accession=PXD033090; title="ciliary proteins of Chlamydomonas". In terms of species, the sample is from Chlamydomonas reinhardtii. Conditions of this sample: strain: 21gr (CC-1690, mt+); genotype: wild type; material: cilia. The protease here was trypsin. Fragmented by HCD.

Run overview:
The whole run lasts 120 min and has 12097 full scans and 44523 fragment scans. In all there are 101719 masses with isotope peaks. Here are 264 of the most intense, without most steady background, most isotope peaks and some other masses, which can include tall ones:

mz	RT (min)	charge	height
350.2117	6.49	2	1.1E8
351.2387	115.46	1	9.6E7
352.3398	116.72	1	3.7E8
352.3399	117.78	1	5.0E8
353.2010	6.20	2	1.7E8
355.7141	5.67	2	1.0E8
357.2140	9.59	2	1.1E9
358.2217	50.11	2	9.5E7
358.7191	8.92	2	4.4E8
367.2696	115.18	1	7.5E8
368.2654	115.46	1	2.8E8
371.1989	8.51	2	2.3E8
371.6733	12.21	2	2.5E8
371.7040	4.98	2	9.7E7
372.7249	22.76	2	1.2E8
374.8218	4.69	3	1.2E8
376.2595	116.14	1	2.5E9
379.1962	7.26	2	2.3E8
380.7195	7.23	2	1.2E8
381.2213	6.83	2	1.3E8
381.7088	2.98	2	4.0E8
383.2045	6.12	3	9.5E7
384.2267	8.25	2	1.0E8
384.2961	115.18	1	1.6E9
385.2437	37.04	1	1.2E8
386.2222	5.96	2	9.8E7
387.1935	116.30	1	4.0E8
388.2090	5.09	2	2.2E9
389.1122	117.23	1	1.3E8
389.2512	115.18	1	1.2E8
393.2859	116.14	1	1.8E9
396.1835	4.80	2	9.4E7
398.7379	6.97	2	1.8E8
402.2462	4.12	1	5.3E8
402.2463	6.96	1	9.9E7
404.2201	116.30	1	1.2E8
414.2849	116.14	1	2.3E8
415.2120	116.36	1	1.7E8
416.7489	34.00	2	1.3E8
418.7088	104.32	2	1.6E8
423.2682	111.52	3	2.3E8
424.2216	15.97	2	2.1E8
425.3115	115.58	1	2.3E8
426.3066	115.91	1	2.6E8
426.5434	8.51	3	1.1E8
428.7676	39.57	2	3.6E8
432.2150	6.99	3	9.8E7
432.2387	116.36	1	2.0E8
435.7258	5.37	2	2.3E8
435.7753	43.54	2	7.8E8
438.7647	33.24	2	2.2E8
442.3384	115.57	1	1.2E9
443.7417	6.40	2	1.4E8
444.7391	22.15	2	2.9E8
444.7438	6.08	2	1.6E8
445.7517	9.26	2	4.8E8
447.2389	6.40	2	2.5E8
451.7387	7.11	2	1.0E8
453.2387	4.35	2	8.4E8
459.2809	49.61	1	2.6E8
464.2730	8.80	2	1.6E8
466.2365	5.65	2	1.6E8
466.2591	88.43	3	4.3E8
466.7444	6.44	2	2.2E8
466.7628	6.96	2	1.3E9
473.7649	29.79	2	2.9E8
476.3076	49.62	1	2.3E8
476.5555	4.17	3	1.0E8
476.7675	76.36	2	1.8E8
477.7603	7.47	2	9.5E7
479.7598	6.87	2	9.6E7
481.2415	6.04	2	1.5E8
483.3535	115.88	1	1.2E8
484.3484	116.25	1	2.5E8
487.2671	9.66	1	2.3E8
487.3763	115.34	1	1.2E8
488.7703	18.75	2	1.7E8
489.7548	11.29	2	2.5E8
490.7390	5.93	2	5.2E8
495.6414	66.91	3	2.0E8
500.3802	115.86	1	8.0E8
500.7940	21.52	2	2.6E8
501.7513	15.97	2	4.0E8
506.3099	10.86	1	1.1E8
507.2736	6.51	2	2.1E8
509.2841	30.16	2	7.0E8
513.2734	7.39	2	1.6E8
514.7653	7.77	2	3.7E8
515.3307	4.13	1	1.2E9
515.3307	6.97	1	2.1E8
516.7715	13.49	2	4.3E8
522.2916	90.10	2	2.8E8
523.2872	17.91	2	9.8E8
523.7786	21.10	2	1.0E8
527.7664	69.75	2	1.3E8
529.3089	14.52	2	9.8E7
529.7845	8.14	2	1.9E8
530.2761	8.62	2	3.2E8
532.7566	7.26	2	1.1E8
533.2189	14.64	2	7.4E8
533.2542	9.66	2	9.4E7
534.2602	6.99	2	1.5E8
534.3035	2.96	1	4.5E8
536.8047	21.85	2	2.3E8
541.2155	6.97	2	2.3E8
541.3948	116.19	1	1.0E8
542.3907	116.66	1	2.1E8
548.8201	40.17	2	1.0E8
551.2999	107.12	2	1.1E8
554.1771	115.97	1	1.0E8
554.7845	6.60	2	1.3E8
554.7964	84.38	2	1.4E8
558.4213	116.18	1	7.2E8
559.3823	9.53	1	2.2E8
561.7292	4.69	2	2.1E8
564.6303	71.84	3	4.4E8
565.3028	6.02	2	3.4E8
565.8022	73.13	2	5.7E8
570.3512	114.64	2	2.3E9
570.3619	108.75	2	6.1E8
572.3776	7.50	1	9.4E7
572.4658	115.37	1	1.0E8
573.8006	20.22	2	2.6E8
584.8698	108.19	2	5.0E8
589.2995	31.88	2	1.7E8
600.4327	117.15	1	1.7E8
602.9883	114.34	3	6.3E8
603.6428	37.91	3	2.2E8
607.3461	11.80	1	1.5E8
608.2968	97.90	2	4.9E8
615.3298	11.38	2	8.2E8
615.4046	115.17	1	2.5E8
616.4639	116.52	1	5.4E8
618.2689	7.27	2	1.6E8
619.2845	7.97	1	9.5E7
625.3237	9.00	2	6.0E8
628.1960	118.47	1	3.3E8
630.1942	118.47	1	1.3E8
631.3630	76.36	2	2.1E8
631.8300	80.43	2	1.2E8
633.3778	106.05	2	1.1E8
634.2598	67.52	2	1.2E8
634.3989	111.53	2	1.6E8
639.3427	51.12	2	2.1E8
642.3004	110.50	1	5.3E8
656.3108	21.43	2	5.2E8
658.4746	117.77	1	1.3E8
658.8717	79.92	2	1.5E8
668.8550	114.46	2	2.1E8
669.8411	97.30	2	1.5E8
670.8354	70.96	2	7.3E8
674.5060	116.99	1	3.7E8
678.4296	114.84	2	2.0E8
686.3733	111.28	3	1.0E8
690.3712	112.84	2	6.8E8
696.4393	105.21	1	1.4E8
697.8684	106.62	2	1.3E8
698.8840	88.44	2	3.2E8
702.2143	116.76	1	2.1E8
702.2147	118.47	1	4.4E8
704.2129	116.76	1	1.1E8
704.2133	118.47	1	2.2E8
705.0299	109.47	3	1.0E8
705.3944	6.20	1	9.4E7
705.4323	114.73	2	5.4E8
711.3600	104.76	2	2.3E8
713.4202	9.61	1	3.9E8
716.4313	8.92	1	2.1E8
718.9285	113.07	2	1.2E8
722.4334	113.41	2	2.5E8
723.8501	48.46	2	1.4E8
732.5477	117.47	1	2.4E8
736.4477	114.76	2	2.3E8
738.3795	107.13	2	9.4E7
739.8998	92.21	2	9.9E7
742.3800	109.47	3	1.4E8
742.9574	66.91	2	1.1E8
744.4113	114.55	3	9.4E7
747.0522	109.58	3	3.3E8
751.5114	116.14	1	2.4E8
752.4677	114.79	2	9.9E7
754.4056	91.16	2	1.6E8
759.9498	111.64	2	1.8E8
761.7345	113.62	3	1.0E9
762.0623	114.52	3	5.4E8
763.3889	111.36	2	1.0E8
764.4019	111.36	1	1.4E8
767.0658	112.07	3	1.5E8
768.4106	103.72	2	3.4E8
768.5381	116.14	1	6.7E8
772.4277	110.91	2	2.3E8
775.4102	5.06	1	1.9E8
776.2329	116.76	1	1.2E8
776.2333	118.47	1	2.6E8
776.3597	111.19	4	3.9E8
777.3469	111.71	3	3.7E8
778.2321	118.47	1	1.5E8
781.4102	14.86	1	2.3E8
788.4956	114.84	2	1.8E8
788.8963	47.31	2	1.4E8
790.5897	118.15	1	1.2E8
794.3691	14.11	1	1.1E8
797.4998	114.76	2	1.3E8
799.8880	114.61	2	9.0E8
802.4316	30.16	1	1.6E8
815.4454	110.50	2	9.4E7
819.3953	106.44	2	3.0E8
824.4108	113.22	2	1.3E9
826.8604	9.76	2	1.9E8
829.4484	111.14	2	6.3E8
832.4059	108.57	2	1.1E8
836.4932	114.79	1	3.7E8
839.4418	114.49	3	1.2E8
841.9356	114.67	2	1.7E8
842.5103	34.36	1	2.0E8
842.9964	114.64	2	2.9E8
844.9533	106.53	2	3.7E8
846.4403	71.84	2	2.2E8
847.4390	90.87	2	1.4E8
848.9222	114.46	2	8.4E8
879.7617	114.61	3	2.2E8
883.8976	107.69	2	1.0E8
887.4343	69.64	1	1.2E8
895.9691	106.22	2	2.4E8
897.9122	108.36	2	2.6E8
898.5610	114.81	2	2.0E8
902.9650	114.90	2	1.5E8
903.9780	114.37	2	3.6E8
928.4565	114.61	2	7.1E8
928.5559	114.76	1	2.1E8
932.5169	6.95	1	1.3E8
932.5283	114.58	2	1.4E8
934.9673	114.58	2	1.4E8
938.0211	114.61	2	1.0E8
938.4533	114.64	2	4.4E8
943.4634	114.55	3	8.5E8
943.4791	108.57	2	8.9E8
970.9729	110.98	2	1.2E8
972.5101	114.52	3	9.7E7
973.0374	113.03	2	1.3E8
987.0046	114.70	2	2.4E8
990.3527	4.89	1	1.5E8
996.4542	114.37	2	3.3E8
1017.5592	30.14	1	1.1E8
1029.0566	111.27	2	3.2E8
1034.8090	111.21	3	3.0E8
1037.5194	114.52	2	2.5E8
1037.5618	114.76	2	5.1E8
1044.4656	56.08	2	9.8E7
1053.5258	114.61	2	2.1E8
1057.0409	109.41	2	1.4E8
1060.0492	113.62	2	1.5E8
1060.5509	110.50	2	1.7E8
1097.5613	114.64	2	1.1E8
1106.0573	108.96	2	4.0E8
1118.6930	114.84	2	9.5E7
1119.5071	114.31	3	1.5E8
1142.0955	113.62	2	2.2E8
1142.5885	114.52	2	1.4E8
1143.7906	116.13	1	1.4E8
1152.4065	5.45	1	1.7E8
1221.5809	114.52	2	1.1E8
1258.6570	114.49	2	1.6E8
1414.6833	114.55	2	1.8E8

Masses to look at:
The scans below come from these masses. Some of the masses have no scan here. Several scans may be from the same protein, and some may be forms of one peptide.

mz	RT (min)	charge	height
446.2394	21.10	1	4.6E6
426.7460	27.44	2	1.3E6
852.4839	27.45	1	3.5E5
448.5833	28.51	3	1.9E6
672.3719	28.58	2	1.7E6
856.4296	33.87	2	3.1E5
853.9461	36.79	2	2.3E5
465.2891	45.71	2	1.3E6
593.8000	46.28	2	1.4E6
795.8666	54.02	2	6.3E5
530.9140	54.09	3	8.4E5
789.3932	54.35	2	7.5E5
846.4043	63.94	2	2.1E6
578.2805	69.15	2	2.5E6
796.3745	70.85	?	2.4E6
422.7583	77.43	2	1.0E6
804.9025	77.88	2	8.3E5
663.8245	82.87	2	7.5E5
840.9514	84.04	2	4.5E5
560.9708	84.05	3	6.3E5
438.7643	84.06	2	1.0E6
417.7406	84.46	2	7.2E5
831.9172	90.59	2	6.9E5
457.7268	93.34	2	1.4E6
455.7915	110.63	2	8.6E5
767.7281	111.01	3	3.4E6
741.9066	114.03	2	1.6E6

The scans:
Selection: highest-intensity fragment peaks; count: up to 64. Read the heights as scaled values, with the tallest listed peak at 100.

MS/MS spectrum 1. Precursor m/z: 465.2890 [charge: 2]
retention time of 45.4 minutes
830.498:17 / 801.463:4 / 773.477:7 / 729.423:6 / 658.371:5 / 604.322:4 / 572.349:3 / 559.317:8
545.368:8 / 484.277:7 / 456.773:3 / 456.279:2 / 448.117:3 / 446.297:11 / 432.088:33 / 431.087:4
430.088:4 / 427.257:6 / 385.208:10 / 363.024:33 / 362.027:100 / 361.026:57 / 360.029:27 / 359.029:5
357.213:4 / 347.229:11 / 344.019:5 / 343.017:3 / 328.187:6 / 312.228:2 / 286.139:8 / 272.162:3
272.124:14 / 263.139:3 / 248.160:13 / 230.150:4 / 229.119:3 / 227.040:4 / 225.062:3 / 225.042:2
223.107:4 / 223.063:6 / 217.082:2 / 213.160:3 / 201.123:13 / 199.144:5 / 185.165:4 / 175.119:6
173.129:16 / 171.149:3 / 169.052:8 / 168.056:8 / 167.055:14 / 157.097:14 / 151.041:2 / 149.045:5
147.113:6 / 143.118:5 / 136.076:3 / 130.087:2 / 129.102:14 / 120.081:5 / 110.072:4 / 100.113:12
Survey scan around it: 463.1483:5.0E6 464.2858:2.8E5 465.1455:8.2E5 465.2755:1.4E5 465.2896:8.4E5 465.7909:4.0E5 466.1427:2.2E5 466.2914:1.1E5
Candidate sequences:
1. VGDLVVVTK: 99%
Identified fragments: 147.113 -> y1, 248.160 -> y2, 347.229 -> y3, 446.297 -> y4, 545.368 -> y5, 773.477 -> y7, 830.498 -> y8, 157.097 -> b2, 272.124 -> b3, 385.208 -> b4, 484.277 -> b5, 130.087 -> y1-NH3, 230.150 -> y2-H2O, 129.102 -> a2, 357.213 -> a4, 456.279 -> precursor-H2O^2, 456.773 -> precursor-NH3^2, 286.139 -> int. GDL, 312.228 -> int. LVV, 328.187 -> int. DLV, 427.257 -> int. DLVV

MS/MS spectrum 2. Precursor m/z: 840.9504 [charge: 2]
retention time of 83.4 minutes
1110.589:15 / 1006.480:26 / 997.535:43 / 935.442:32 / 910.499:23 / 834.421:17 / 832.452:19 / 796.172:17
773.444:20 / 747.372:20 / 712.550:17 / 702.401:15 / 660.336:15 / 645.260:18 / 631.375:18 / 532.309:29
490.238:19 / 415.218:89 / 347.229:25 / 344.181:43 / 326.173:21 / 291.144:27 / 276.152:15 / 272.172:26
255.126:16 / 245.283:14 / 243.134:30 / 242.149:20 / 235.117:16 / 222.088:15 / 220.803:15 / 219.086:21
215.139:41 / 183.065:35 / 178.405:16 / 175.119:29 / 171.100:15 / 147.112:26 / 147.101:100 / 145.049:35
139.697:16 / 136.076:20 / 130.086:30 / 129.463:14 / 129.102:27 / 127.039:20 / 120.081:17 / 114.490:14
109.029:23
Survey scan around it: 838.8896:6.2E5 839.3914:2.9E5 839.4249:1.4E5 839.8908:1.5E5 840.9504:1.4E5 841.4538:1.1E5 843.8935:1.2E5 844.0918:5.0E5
Candidate sequences:
1. ELAEQLSHAAVANSIK: 99%
Identified fragments: 147.112 -> y1, 347.229 -> y3, 532.309 -> y5, 631.375 -> y6, 702.401 -> y7, 773.444 -> y8, 910.499 -> y9, 997.535 -> y10, 243.134 -> b2, 490.238 -> b9^2, 129.102 -> y1-H2O, 130.086 -> y1-NH3, 215.139 -> a2, 832.452 -> precursor-NH3^2, 242.149 -> int. AAV

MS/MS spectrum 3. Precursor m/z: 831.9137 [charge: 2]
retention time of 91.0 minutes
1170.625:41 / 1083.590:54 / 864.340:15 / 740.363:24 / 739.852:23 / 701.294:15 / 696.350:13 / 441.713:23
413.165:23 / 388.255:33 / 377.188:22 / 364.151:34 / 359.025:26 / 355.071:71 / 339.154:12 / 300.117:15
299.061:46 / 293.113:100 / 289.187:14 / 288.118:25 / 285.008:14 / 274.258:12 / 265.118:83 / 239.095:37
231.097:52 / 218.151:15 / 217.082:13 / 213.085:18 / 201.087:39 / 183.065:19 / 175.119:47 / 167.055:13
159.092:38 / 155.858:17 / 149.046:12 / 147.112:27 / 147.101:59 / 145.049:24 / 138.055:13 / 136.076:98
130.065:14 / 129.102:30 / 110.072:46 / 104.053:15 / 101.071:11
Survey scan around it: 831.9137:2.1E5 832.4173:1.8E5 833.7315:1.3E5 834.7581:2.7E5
Candidate sequences:
1. YEAESPDEAALVVAAK: 99%
Identified fragments: 147.112 -> y1, 218.151 -> y2, 289.187 -> y3, 388.255 -> y4, 1083.590 -> y11, 1170.625 -> y12, 293.113 -> b2, 364.151 -> b3, 129.102 -> y1-H2O, 265.118 -> a2, 288.118 -> int. AES, 300.117 -> int. SPD, 413.165 -> int. PDEA, 136.076 -> imm(Y)

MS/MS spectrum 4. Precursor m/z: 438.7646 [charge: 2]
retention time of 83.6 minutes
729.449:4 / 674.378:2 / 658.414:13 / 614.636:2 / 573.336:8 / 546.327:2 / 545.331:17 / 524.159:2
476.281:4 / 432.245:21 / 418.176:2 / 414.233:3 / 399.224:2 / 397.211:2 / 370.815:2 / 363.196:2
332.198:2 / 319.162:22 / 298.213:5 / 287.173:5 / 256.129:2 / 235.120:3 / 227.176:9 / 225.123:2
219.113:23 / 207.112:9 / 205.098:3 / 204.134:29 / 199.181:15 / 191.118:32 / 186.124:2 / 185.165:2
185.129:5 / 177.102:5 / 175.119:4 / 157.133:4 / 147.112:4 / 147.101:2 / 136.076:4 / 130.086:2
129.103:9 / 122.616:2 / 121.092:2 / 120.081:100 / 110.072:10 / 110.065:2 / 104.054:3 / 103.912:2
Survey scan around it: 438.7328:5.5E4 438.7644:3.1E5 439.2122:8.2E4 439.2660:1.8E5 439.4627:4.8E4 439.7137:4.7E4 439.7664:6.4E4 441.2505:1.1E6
Candidate sequences:
1. FAIIIDGK: 99%
Identified fragments: 147.112 -> y1, 204.134 -> y2, 319.162 -> y3, 432.245 -> y4, 545.331 -> y5, 658.414 -> y6, 729.449 -> y7, 219.113 -> b2, 332.198 -> b3, 129.103 -> y1-H2O, 130.086 -> y1-NH3, 186.124 -> y2-H2O, 414.233 -> y4-H2O, 191.118 -> a2, 157.133 -> int. AI-CO, 185.129 -> int. AI, 199.181 -> int. II-CO, 227.176 -> int. II, 298.213 -> int. AII, 399.224 -> int. IIDG, 120.081 -> imm(F)

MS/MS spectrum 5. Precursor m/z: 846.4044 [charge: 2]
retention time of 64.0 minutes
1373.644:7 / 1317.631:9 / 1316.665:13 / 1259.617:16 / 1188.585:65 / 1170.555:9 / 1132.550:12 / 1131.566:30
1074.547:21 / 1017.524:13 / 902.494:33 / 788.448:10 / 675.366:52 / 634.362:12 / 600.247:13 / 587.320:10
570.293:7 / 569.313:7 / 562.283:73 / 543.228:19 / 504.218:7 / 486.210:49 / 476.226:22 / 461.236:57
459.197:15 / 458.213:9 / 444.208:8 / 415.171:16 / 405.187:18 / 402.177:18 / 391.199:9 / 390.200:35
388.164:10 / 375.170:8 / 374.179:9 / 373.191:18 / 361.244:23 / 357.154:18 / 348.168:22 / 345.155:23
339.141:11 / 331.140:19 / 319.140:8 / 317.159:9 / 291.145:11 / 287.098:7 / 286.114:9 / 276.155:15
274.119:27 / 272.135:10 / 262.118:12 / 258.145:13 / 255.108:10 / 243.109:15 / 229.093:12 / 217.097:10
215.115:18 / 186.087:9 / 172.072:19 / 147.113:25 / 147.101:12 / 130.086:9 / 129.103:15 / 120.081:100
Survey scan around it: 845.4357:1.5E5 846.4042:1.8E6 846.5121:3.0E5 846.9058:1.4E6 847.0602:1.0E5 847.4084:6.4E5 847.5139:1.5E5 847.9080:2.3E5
Candidate sequences:
1. GGGGGC(+57.02)VPLGRTSSGSER as its M+1 isotope: 30%
2. QDGAMTGGGGGQRRSGAK as its M+1 isotope: 10%
Identified fragments for the leading candidate: 391.199 -> y3, 172.072 -> b3, 229.093 -> b4, 286.114 -> b5, 476.226 -> b11-NH3^2

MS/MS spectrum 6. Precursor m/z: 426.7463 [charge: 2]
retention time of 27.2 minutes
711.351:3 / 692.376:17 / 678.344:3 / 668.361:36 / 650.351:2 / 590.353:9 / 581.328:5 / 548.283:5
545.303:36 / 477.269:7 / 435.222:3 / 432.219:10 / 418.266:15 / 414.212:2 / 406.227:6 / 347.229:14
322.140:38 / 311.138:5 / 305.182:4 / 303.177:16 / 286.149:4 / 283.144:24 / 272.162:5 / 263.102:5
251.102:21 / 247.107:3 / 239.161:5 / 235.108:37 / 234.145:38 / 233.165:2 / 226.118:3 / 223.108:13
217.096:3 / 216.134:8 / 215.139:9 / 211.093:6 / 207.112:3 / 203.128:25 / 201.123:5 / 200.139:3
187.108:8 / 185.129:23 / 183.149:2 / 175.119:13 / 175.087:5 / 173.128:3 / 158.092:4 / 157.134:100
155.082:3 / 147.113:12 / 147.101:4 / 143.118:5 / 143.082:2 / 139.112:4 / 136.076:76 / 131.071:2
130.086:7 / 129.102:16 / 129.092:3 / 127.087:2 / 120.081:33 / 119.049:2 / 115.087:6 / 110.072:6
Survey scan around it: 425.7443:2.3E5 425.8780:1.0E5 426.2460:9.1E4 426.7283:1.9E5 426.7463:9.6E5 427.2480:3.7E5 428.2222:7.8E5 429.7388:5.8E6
Candidate sequences:
1. ALSYALSK: 99%
Identified fragments: 147.113 -> y1, 234.145 -> y2, 347.229 -> y3, 418.266 -> y4, 581.328 -> y5, 668.361 -> y6, 185.129 -> b2, 272.162 -> b3, 435.222 -> b4, 129.102 -> y1-H2O, 130.086 -> y1-NH3, 216.134 -> y2-H2O, 201.123 -> y4-NH3^2, 650.351 -> y6-H2O, 157.134 -> a2, 207.112 -> int. YA-CO, 223.108 -> int. SY-CO, 235.108 -> int. YA, 251.102 -> int. SY, 322.140 -> int. SYA, 136.076 -> imm(Y)

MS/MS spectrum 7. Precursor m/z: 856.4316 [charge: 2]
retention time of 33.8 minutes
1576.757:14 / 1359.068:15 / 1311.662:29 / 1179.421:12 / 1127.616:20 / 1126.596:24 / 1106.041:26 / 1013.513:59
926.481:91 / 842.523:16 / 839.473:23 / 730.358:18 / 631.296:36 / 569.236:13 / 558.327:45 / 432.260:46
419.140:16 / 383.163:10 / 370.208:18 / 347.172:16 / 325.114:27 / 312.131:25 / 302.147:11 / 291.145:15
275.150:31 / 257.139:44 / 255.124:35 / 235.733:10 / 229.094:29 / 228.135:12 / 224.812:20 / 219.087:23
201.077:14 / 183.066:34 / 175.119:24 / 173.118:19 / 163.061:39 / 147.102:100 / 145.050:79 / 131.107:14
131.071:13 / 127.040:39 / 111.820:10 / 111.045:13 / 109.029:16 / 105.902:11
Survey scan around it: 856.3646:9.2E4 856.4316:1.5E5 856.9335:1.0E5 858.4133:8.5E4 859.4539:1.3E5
Candidate sequences:
1. NNTAGQLSPVVGGGGGGGGR: 90%
Identified fragments: 175.119 -> y1, 631.296 -> y9, 730.358 -> y10, 926.481 -> y12, 1013.513 -> y13, 1126.596 -> y14, 1311.662 -> y16, 229.094 -> b2, 312.131 -> b3-H2O, 383.163 -> b4-H2O, 569.236 -> b6-NH3, 302.147 -> a3, 370.208 -> int. AGQL

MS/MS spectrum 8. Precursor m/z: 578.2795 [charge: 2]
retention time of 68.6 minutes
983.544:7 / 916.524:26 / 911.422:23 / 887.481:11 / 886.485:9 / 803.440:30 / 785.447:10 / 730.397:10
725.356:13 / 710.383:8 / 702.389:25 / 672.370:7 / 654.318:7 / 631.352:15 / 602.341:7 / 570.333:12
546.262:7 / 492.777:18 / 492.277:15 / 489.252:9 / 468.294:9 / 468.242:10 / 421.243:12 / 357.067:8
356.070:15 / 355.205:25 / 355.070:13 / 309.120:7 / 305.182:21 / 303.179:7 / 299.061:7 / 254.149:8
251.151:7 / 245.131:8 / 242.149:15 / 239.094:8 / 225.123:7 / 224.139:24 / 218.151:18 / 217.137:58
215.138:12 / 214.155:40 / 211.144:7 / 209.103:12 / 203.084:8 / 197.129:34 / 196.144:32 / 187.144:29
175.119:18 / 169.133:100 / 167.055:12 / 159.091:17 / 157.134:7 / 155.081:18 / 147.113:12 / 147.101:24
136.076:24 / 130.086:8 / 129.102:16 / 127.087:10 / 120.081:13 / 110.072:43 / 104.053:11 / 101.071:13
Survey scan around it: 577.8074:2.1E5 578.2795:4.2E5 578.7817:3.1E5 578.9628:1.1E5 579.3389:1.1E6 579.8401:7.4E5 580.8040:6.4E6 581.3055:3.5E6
Candidate sequences:
1. LMGEAWYSAK: 99%
Identified fragments: 147.113 -> y1, 218.151 -> y2, 305.182 -> y3, 468.242 -> y4, 654.318 -> y5, 725.356 -> y6, 911.422 -> y8, 245.131 -> b2, 129.102 -> y1-H2O, 130.086 -> y1-NH3, 217.137 -> a2, 104.053 -> imm(M), 136.076 -> imm(Y), 159.091 -> imm(W)
Probable second peptide in the scan: GNPGVQLWGAR, charge 2, m/z 577.81; its peaks: 175.119 -> y1, 303.179 -> y3, 489.252 -> y4, 602.341 -> y5, 730.397 -> y6, 886.485 -> y8, 983.544 -> y9

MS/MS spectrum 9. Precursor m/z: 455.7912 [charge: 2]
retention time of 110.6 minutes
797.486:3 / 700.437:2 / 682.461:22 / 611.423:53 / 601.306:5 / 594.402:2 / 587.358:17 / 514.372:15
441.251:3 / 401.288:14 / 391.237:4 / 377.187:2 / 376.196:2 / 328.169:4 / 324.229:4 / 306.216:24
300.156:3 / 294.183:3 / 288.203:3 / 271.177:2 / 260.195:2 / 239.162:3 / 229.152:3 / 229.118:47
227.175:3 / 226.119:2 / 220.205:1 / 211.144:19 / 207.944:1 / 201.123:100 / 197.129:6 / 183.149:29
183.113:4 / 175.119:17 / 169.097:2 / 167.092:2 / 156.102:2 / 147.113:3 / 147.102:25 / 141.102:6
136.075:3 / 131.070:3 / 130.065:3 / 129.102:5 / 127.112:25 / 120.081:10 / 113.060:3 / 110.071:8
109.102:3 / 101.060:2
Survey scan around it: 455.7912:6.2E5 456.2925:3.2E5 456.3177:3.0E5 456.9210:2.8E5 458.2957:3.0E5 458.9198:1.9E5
Candidate sequences:
1. DLAPLLLR: 99%
Identified fragments: 175.119 -> y1, 288.203 -> y2, 401.288 -> y3, 514.372 -> y4, 611.423 -> y5, 306.216 -> y5^2, 682.461 -> y6, 229.118 -> b2, 300.156 -> b3, 271.177 -> y2-NH3, 594.402 -> y5-NH3, 201.123 -> a2, 141.102 -> int. AP-CO, 169.097 -> int. AP, 183.149 -> int. PL-CO, 211.144 -> int. PL, 227.175 -> int. LL, 324.229 -> int. PLL

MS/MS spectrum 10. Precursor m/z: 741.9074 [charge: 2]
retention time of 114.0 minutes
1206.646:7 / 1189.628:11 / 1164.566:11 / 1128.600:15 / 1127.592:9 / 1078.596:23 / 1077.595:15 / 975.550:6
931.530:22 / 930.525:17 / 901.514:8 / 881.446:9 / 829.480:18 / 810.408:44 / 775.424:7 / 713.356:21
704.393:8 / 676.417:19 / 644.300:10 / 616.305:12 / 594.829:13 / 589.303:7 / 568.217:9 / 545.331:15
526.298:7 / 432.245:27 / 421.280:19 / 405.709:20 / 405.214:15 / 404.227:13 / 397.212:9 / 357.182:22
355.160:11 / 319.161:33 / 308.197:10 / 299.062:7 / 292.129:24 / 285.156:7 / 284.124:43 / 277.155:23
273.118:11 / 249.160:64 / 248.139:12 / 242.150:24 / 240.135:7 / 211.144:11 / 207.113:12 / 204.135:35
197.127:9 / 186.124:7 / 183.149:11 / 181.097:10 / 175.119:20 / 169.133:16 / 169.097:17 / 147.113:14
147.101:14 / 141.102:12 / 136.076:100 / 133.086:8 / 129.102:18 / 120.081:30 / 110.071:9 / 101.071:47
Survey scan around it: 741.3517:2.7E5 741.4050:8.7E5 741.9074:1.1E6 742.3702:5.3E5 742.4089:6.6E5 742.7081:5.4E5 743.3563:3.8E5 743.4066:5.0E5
Candidate sequences:
1. LYQFTGNLLLDGK as its M+1 isotope: 99%
Identified fragments: 147.113 -> y1, 204.135 -> y2, 319.161 -> y3, 432.245 -> y4, 545.331 -> y5, 829.480 -> y8, 930.525 -> y9, 1077.595 -> y10, 277.155 -> b2, 405.214 -> b3, 129.102 -> y1-H2O, 186.124 -> y2-H2O, 249.160 -> a2, 273.118 -> int. TGN, 285.156 -> int. GNL, 101.071 -> imm(Q), 120.081 -> imm(F), 136.076 -> imm(Y), 931.530 -> y9 M+1, 1078.596 -> y10 M+1

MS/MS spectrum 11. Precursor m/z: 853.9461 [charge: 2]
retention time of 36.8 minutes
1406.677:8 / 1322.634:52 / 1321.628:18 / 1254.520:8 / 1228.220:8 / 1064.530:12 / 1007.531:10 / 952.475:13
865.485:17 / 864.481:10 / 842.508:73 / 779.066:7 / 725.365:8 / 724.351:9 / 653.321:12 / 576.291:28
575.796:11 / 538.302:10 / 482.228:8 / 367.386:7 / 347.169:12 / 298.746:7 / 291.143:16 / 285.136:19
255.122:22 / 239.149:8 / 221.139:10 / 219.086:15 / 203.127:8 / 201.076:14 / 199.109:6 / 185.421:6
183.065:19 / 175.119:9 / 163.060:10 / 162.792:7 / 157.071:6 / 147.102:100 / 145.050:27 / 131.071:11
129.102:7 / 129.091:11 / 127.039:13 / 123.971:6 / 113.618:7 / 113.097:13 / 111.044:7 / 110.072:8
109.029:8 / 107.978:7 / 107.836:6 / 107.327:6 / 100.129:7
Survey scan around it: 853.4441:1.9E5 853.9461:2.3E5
Candidate sequences: no reliable match

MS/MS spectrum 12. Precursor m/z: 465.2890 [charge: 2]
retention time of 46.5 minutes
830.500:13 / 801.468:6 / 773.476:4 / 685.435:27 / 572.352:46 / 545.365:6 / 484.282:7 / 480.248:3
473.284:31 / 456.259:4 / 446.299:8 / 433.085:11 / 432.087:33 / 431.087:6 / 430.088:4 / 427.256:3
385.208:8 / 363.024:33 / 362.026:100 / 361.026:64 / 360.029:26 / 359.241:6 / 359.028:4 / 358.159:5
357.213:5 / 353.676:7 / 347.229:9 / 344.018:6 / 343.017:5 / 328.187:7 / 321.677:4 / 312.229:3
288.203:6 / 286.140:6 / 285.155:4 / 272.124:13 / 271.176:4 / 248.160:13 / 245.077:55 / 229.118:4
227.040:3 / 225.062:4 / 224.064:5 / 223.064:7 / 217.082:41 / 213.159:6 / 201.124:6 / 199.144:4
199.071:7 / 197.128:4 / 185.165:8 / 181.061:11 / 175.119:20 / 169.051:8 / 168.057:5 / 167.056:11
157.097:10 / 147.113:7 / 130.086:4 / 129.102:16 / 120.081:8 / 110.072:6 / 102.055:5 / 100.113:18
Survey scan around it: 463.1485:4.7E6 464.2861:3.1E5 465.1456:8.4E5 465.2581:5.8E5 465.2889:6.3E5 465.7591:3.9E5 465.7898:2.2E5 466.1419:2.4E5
Same precursor as scan 1. The peaks in common include scan 1's b4, y1, y2, y3, y4, y5, y7 and y8.
Candidate sequences:
1. VGDLVVVTK: 90%
Identified fragments: 147.113 -> y1, 248.160 -> y2, 347.229 -> y3, 446.299 -> y4, 545.365 -> y5, 773.476 -> y7, 830.500 -> y8, 157.097 -> b2, 272.124 -> b3, 385.208 -> b4, 130.086 -> y1-NH3, 129.102 -> a2, 357.213 -> a4
Probable second peptide in the scan: DEIVNALR, charge 2, m/z 465.26; its peaks: 175.119 -> y1, 245.077 -> b2, 288.203 -> y2, 358.159 -> b3, 359.241 -> y3, 473.284 -> y4, 572.352 -> y5, 685.435 -> y6

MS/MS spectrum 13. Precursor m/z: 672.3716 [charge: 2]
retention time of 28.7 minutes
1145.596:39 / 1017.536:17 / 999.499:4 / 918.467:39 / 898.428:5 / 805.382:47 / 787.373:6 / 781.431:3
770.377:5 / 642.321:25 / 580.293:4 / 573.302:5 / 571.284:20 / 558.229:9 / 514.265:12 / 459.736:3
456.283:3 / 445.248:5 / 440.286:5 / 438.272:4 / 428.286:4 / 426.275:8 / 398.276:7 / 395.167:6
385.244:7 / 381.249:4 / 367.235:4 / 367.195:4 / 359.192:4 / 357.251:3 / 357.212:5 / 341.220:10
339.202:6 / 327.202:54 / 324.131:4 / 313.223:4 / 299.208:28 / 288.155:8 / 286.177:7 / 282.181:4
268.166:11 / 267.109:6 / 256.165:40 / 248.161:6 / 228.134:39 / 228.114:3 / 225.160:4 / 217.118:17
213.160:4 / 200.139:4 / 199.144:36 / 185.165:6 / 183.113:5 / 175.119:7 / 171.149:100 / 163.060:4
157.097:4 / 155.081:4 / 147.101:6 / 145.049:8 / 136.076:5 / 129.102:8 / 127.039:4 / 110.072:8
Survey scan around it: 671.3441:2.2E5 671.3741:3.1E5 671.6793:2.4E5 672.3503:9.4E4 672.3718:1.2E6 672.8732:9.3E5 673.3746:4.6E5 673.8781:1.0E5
Candidate sequences:
1. VVGAVIYAGHETK: 99%
Identified fragments: 248.161 -> y2, 514.265 -> y4, 571.284 -> y5, 642.321 -> y6, 805.382 -> y7, 918.467 -> y8, 459.736 -> y8^2, 1017.536 -> y9, 1145.596 -> y11, 573.302 -> y11^2, 199.144 -> b2, 256.165 -> b3, 327.202 -> b4, 426.275 -> b5, 129.102 -> y1-H2O, 359.192 -> y3-H2O, 787.373 -> y7-H2O, 171.149 -> a2, 299.208 -> a4, 398.276 -> a5, 157.097 -> int. VG, 185.165 -> int. VI-CO, 213.160 -> int. VI, 228.134 -> int. VGA, 267.109 -> int. HE, 324.131 -> int. GHE, 341.220 -> int. GAVI, 395.167 -> int. AGHE, 110.072 -> imm(H), 136.076 -> imm(Y)

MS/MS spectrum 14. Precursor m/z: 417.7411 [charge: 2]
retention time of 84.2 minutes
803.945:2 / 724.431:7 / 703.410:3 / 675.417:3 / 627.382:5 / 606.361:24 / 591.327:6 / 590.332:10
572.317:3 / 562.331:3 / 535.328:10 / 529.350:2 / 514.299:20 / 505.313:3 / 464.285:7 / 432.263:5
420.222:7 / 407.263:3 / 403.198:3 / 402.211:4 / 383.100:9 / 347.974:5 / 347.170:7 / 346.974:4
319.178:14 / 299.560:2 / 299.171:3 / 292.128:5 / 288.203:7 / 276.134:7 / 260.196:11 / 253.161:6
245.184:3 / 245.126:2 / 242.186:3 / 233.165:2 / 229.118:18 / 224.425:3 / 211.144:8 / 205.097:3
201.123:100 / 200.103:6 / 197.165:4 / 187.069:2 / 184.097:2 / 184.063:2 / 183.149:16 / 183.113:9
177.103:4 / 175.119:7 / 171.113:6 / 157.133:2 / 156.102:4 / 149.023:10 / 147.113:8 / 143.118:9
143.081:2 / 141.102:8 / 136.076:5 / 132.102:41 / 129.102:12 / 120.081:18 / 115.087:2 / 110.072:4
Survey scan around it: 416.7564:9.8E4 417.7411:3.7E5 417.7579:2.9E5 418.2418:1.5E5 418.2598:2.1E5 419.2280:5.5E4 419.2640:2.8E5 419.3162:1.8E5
Candidate sequences:
1. DLAAGFLK: 99%
Identified fragments: 147.113 -> y1, 260.196 -> y2, 407.263 -> y3, 464.285 -> y4, 535.328 -> y5, 606.361 -> y6, 229.118 -> b2, 129.102 -> y1-H2O, 242.186 -> y2-H2O, 201.123 -> a2, 200.103 -> int. AAG, 276.134 -> int. AGF, 347.170 -> int. AAGF, 120.081 -> imm(F)

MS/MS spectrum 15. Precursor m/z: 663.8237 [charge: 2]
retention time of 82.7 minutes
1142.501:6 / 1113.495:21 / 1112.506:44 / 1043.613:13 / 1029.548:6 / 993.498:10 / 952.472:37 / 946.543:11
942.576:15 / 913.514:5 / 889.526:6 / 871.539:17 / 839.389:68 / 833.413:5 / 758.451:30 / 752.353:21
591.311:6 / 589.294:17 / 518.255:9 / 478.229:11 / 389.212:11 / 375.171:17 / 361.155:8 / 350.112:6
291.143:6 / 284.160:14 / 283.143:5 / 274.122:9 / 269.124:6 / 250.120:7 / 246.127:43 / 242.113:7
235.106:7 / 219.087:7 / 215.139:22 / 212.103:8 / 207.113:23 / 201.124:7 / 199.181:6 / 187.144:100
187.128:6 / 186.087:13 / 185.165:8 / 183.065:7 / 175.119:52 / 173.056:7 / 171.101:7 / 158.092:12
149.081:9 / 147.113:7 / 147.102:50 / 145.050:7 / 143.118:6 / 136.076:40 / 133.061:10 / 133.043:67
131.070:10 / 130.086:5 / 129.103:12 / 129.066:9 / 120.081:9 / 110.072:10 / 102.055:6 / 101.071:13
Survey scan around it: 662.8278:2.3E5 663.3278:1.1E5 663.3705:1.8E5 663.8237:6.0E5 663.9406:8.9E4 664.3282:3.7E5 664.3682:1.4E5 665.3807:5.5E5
Candidate sequences:
1. TLC(+57.02)LSYAEVDR: 99%
Identified fragments: 175.119 -> y1, 389.212 -> y3, 518.255 -> y4, 589.294 -> y5, 752.353 -> y6, 839.389 -> y7, 952.472 -> y8, 1112.506 -> y9, 215.139 -> b2, 375.171 -> b3, 158.092 -> y1-NH3, 187.144 -> a2, 201.124 -> int. LS, 207.113 -> int. YA-CO, 235.106 -> int. YA, 246.127 -> int. LC(+57.02)-CO, 274.122 -> int. LC(+57.02), 361.155 -> int. C(+57.02)LS, 102.055 -> imm(E), 133.043 -> imm(C(cam)), 136.076 -> imm(Y)

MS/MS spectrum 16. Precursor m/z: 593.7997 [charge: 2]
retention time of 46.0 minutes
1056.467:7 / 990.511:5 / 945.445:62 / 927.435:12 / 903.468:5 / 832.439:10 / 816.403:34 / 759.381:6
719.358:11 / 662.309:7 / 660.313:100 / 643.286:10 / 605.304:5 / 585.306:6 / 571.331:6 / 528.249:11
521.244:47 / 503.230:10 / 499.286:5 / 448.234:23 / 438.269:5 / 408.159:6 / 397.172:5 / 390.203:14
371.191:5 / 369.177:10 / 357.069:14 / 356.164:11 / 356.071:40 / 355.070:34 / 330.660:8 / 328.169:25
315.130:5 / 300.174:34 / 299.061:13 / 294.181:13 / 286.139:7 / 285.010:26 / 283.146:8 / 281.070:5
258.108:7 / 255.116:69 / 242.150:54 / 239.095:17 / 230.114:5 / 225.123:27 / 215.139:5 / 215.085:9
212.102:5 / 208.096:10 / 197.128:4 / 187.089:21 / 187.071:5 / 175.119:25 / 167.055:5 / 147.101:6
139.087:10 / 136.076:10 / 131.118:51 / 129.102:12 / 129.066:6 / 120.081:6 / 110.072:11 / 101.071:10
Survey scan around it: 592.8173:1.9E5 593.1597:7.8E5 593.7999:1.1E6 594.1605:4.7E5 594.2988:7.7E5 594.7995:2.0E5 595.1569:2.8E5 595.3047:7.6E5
Candidate sequences:
1. LQEGVPDC(+57.02)IR: 99%
Identified fragments: 175.119 -> y1, 448.234 -> y3, 660.313 -> y5, 330.660 -> y5^2, 759.381 -> y6, 816.403 -> y7, 945.445 -> y8, 242.150 -> b2, 371.191 -> b3, 643.286 -> y5-NH3, 927.435 -> y8-H2O, 528.249 -> y9-H2O^2, 225.123 -> b2-NH3, 286.139 -> int. EGV, 315.130 -> int. QEG, 369.177 -> int. GVPD, 101.071 -> imm(Q)

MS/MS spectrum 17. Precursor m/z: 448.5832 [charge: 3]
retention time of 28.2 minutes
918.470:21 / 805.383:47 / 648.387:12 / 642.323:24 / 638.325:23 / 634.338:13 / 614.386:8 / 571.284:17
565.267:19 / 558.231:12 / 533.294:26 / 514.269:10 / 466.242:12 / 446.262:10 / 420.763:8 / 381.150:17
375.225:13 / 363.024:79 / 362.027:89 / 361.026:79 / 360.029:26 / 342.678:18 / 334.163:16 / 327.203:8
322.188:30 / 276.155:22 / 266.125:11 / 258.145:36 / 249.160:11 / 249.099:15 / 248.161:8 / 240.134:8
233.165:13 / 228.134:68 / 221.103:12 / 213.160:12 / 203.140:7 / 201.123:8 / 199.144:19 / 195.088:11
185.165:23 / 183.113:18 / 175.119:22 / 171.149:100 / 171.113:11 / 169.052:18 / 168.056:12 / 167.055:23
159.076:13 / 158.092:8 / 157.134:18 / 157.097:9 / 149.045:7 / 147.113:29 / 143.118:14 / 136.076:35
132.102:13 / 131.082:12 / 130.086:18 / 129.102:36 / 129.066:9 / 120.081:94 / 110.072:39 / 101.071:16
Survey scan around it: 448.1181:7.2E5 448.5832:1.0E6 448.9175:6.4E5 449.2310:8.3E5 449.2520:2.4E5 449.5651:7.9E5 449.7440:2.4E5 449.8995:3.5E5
The same neutral mass as scan 13, in a different charge state and at about the same time. The peaks in common include that scan's b2, b4, y2, y5, y6, y7 and y8.
Candidate sequences:
1. VVGAVIYAGHETK: 99%
Identified fragments: 147.113 -> y1, 248.161 -> y2, 571.284 -> y5, 642.323 -> y6, 805.383 -> y7, 918.470 -> y8, 199.144 -> b2, 327.203 -> b4, 129.102 -> y1-H2O, 130.086 -> y1-NH3, 171.149 -> a2, 228.134 -> int. VGA, 266.125 -> int. AGH, 110.072 -> imm(H), 136.076 -> imm(Y)
Probable second peptide in the scan: AIHQDFTSAVEK, charge 3, m/z 449.23; its peaks: 276.155 -> y2, 322.188 -> b3, 375.225 -> y3, 446.262 -> y4, 533.294 -> y5, 634.338 -> y6

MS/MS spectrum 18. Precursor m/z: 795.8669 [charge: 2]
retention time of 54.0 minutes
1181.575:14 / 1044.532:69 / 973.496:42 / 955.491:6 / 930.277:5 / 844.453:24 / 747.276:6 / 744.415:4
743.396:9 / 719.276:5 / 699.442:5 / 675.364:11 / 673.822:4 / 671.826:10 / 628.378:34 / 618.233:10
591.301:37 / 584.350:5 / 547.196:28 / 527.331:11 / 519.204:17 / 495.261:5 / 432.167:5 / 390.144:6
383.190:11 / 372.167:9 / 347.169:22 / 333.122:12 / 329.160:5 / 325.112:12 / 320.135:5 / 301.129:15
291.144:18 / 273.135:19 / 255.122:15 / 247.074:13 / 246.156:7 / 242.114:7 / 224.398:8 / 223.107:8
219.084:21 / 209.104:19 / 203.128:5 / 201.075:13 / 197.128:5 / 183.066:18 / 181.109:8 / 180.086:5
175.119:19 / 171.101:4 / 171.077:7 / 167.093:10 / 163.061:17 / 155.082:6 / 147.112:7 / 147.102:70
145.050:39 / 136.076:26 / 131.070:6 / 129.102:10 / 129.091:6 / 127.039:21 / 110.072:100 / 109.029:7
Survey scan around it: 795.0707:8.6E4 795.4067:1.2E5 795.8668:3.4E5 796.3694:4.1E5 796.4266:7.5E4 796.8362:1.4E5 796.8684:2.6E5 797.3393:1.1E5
Candidate sequences:
1. DMYHAETDTPALAR: 99%
Identified fragments: 175.119 -> y1, 246.156 -> y2, 527.331 -> y5, 628.378 -> y6, 743.396 -> y7, 844.453 -> y8, 973.496 -> y9, 1044.532 -> y10, 591.301 -> y11^2, 247.074 -> b2, 547.196 -> b4, 618.233 -> b5, 747.276 -> b6, 955.491 -> y9-H2O, 519.204 -> a4, 719.276 -> a6, 181.109 -> int. HA-CO, 209.104 -> int. HA, 273.135 -> int. YH-CO, 301.129 -> int. YH, 372.167 -> int. YHA, 432.167 -> int. MYH, 110.072 -> imm(H), 136.076 -> imm(Y)

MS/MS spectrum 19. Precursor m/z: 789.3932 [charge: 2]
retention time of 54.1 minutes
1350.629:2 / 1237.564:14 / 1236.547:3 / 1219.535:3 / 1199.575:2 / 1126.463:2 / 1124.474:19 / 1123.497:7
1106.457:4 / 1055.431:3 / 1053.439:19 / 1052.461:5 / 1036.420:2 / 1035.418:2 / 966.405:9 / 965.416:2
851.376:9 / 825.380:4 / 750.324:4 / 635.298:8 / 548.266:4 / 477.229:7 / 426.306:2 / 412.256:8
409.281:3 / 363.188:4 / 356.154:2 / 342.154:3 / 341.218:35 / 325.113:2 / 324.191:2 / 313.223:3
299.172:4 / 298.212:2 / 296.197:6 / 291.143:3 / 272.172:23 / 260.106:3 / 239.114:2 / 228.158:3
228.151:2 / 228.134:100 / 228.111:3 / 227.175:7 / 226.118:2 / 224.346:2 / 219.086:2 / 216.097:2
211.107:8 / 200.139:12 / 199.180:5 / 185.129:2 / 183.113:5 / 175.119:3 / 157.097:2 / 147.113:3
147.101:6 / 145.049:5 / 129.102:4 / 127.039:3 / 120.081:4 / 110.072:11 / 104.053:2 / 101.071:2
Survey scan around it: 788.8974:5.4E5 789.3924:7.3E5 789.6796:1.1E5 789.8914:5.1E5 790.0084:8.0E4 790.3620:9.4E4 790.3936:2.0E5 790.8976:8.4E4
Candidate sequences: no confident match
Several fragments fit a peptide of similar m/z: INILASNTDSANTDK, charge 2, m/z 788.90; its peaks: 147.113 -> y1, 228.134 -> b2, 341.218 -> b3, 363.188 -> y3, 477.229 -> y4, 548.266 -> y5, 635.298 -> y6, 750.324 -> y7, 851.376 -> y8, 965.416 -> y9

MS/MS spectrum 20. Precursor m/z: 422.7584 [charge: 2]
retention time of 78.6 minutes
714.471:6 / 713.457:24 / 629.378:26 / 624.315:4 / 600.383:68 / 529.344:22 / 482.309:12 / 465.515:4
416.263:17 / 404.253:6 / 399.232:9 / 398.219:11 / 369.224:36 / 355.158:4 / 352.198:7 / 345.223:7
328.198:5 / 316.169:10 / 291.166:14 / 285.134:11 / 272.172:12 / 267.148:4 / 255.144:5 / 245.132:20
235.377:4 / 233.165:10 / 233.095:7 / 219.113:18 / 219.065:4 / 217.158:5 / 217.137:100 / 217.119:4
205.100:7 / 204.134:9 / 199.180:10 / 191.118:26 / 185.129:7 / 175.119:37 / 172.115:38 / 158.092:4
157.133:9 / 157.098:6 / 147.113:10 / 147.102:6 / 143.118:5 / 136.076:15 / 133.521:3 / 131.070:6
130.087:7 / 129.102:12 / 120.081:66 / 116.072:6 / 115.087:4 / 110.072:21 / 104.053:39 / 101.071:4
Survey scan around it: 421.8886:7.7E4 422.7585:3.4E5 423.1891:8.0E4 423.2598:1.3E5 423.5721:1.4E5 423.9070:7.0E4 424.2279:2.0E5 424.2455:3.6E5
Candidate sequences:
1. MLALAGIR: 99%
Identified fragments: 175.119 -> y1, 345.223 -> y3, 416.263 -> y4, 529.344 -> y5, 600.383 -> y6, 245.132 -> b2, 316.169 -> b3, 158.092 -> y1-NH3, 328.198 -> y3-NH3, 399.232 -> y4-NH3, 217.137 -> a2, 157.133 -> int. LA-CO, 185.129 -> int. LA, 104.053 -> imm(M)

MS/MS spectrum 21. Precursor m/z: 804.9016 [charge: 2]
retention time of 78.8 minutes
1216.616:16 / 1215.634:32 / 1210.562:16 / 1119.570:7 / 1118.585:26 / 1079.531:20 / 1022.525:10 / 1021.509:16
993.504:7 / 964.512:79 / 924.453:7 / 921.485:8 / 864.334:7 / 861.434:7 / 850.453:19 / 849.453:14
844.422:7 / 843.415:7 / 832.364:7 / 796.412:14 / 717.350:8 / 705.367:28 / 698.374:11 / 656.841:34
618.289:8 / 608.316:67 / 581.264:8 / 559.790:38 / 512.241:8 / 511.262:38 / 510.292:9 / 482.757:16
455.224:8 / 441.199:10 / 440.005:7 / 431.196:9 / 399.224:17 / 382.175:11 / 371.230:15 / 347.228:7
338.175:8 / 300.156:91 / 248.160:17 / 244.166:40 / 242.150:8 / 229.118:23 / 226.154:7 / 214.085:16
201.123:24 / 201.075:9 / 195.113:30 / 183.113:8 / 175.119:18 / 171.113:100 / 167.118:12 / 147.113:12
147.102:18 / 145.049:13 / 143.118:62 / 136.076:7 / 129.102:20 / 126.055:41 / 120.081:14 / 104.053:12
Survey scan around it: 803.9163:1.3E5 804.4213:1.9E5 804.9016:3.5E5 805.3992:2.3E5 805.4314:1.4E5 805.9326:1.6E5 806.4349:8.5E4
Candidate sequences:
1. AVEVMDPATGQYVTK: 99%
Identified fragments: 147.113 -> y1, 248.160 -> y2, 347.228 -> y3, 510.292 -> y4, 796.412 -> y7, 964.512 -> y9, 482.757 -> y9^2, 1079.531 -> y10, 1210.562 -> y11, 171.113 -> b2, 300.156 -> b3, 399.224 -> b4, 129.102 -> y1-H2O, 849.453 -> y8-H2O, 143.118 -> a2, 371.230 -> a4, 455.224 -> int. PATGQ, 618.289 -> int. PATGQY, 104.053 -> imm(M), 136.076 -> imm(Y)

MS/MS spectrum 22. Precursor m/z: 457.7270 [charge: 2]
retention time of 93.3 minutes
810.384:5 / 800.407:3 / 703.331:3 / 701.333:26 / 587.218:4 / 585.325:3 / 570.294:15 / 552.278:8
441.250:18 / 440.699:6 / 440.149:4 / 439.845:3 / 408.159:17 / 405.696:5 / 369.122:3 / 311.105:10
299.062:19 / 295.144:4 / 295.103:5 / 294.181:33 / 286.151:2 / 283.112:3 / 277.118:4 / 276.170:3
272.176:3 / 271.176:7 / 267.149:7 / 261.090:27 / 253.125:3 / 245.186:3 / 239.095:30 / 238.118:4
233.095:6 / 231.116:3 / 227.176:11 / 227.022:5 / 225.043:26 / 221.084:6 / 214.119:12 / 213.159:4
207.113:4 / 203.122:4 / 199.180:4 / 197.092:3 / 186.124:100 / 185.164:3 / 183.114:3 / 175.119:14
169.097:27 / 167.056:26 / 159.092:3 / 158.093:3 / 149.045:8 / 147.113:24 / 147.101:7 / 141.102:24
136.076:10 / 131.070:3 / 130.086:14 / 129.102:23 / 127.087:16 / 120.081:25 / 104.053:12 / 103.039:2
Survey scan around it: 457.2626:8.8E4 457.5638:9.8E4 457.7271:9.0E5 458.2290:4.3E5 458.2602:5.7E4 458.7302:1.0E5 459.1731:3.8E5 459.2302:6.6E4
Candidate sequences:
1. NVMEFFK: 99%
Identified fragments: 147.113 -> y1, 294.181 -> y2, 441.250 -> y3, 570.294 -> y4, 701.333 -> y5, 800.407 -> y6, 214.119 -> b2, 129.102 -> y1-H2O, 130.086 -> y1-NH3, 276.170 -> y2-H2O, 552.278 -> y4-H2O, 197.092 -> b2-NH3, 186.124 -> a2, 203.122 -> int. VM-CO, 231.116 -> int. VM, 233.095 -> int. ME-CO, 261.090 -> int. ME, 267.149 -> int. FF-CO, 277.118 -> int. EF, 295.144 -> int. FF, 408.159 -> int. MEF, 104.053 -> imm(M), 120.081 -> imm(F)

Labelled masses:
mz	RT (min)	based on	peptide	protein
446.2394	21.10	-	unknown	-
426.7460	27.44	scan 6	ALSYALSK	Phospholipid-transporting ATPase (A0A2K3D560)
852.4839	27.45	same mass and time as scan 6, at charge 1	ALSYALSK	Phospholipid-transporting ATPase (A0A2K3D560)
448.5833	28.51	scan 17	VVGAVIYAGHETK	Phospholipid-transporting ATPase (A0A2K3D560)
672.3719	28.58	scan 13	VVGAVIYAGHETK	Phospholipid-transporting ATPase (A0A2K3D560)
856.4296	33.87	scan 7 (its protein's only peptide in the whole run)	NNTAGQLSPVVGGGGGGGGR	Uncharacterized protein (A0A2K3E639) (rests on one peptide)
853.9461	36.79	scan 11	unknown	-
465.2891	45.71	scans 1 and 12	VGDLVVVTK	Phospholipid-transporting ATPase (A0A2K3D560)
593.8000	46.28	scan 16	LQEGVPDC(+57.02)IR	Phospholipid-transporting ATPase (A0A2K3D560)
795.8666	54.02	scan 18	DMYHAETDTPALAR	Phospholipid-transporting ATPase (A0A2K3D560)
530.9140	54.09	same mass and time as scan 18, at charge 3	DMYHAETDTPALAR	Phospholipid-transporting ATPase (A0A2K3D560)
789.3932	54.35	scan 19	unknown	-
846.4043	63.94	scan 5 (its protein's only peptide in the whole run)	GGGGGC(+57.02)VPLGRTSSGSER as its M+1 isotope (only a guess)	Uncharacterized protein (A0A2K3E639), if the peptide is right (rests on one peptide)
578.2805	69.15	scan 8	LMGEAWYSAK	Phospholipid-transporting ATPase (A0A2K3D560)
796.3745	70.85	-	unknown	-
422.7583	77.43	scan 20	MLALAGIR	Phospholipid-transporting ATPase (A0A2K3D560)
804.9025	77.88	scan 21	AVEVMDPATGQYVTK	Phospholipid-transporting ATPase (A0A2K3D560)
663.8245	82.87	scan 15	TLC(+57.02)LSYAEVDR	Phospholipid-transporting ATPase (A0A2K3D560)
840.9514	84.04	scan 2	ELAEQLSHAAVANSIK	Phospholipid-transporting ATPase (A0A2K3D560)
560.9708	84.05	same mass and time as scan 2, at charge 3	ELAEQLSHAAVANSIK	Phospholipid-transporting ATPase (A0A2K3D560)
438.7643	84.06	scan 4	FAIIIDGK	Phospholipid-transporting ATPase (A0A2K3D560)
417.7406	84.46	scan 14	DLAAGFLK	Phospholipid-transporting ATPase (A0A2K3D560)
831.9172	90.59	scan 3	YEAESPDEAALVVAAK	Phospholipid-transporting ATPase (A0A2K3D560)
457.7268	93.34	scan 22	NVMEFFK	Phospholipid-transporting ATPase (A0A2K3D560)
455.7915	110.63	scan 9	DLAPLLLR	a variant or close relative of Phospholipid-transporting ATPase (A0A2K3D560)
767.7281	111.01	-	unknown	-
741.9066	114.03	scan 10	LYQFTGNLLLDGK as its M+1 isotope	Phospholipid-transporting ATPase (A0A2K3D560)

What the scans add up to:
- Scans 1, 2, 3, 4, 6, 8, 9, 10, 12, 13, 14, 15, 16, 17, 18, 20, 21 and 22: 16 peptides of Phospholipid-transporting ATPase (CHLRE_12g536000v5, A0A2K3D560) or of its close relatives.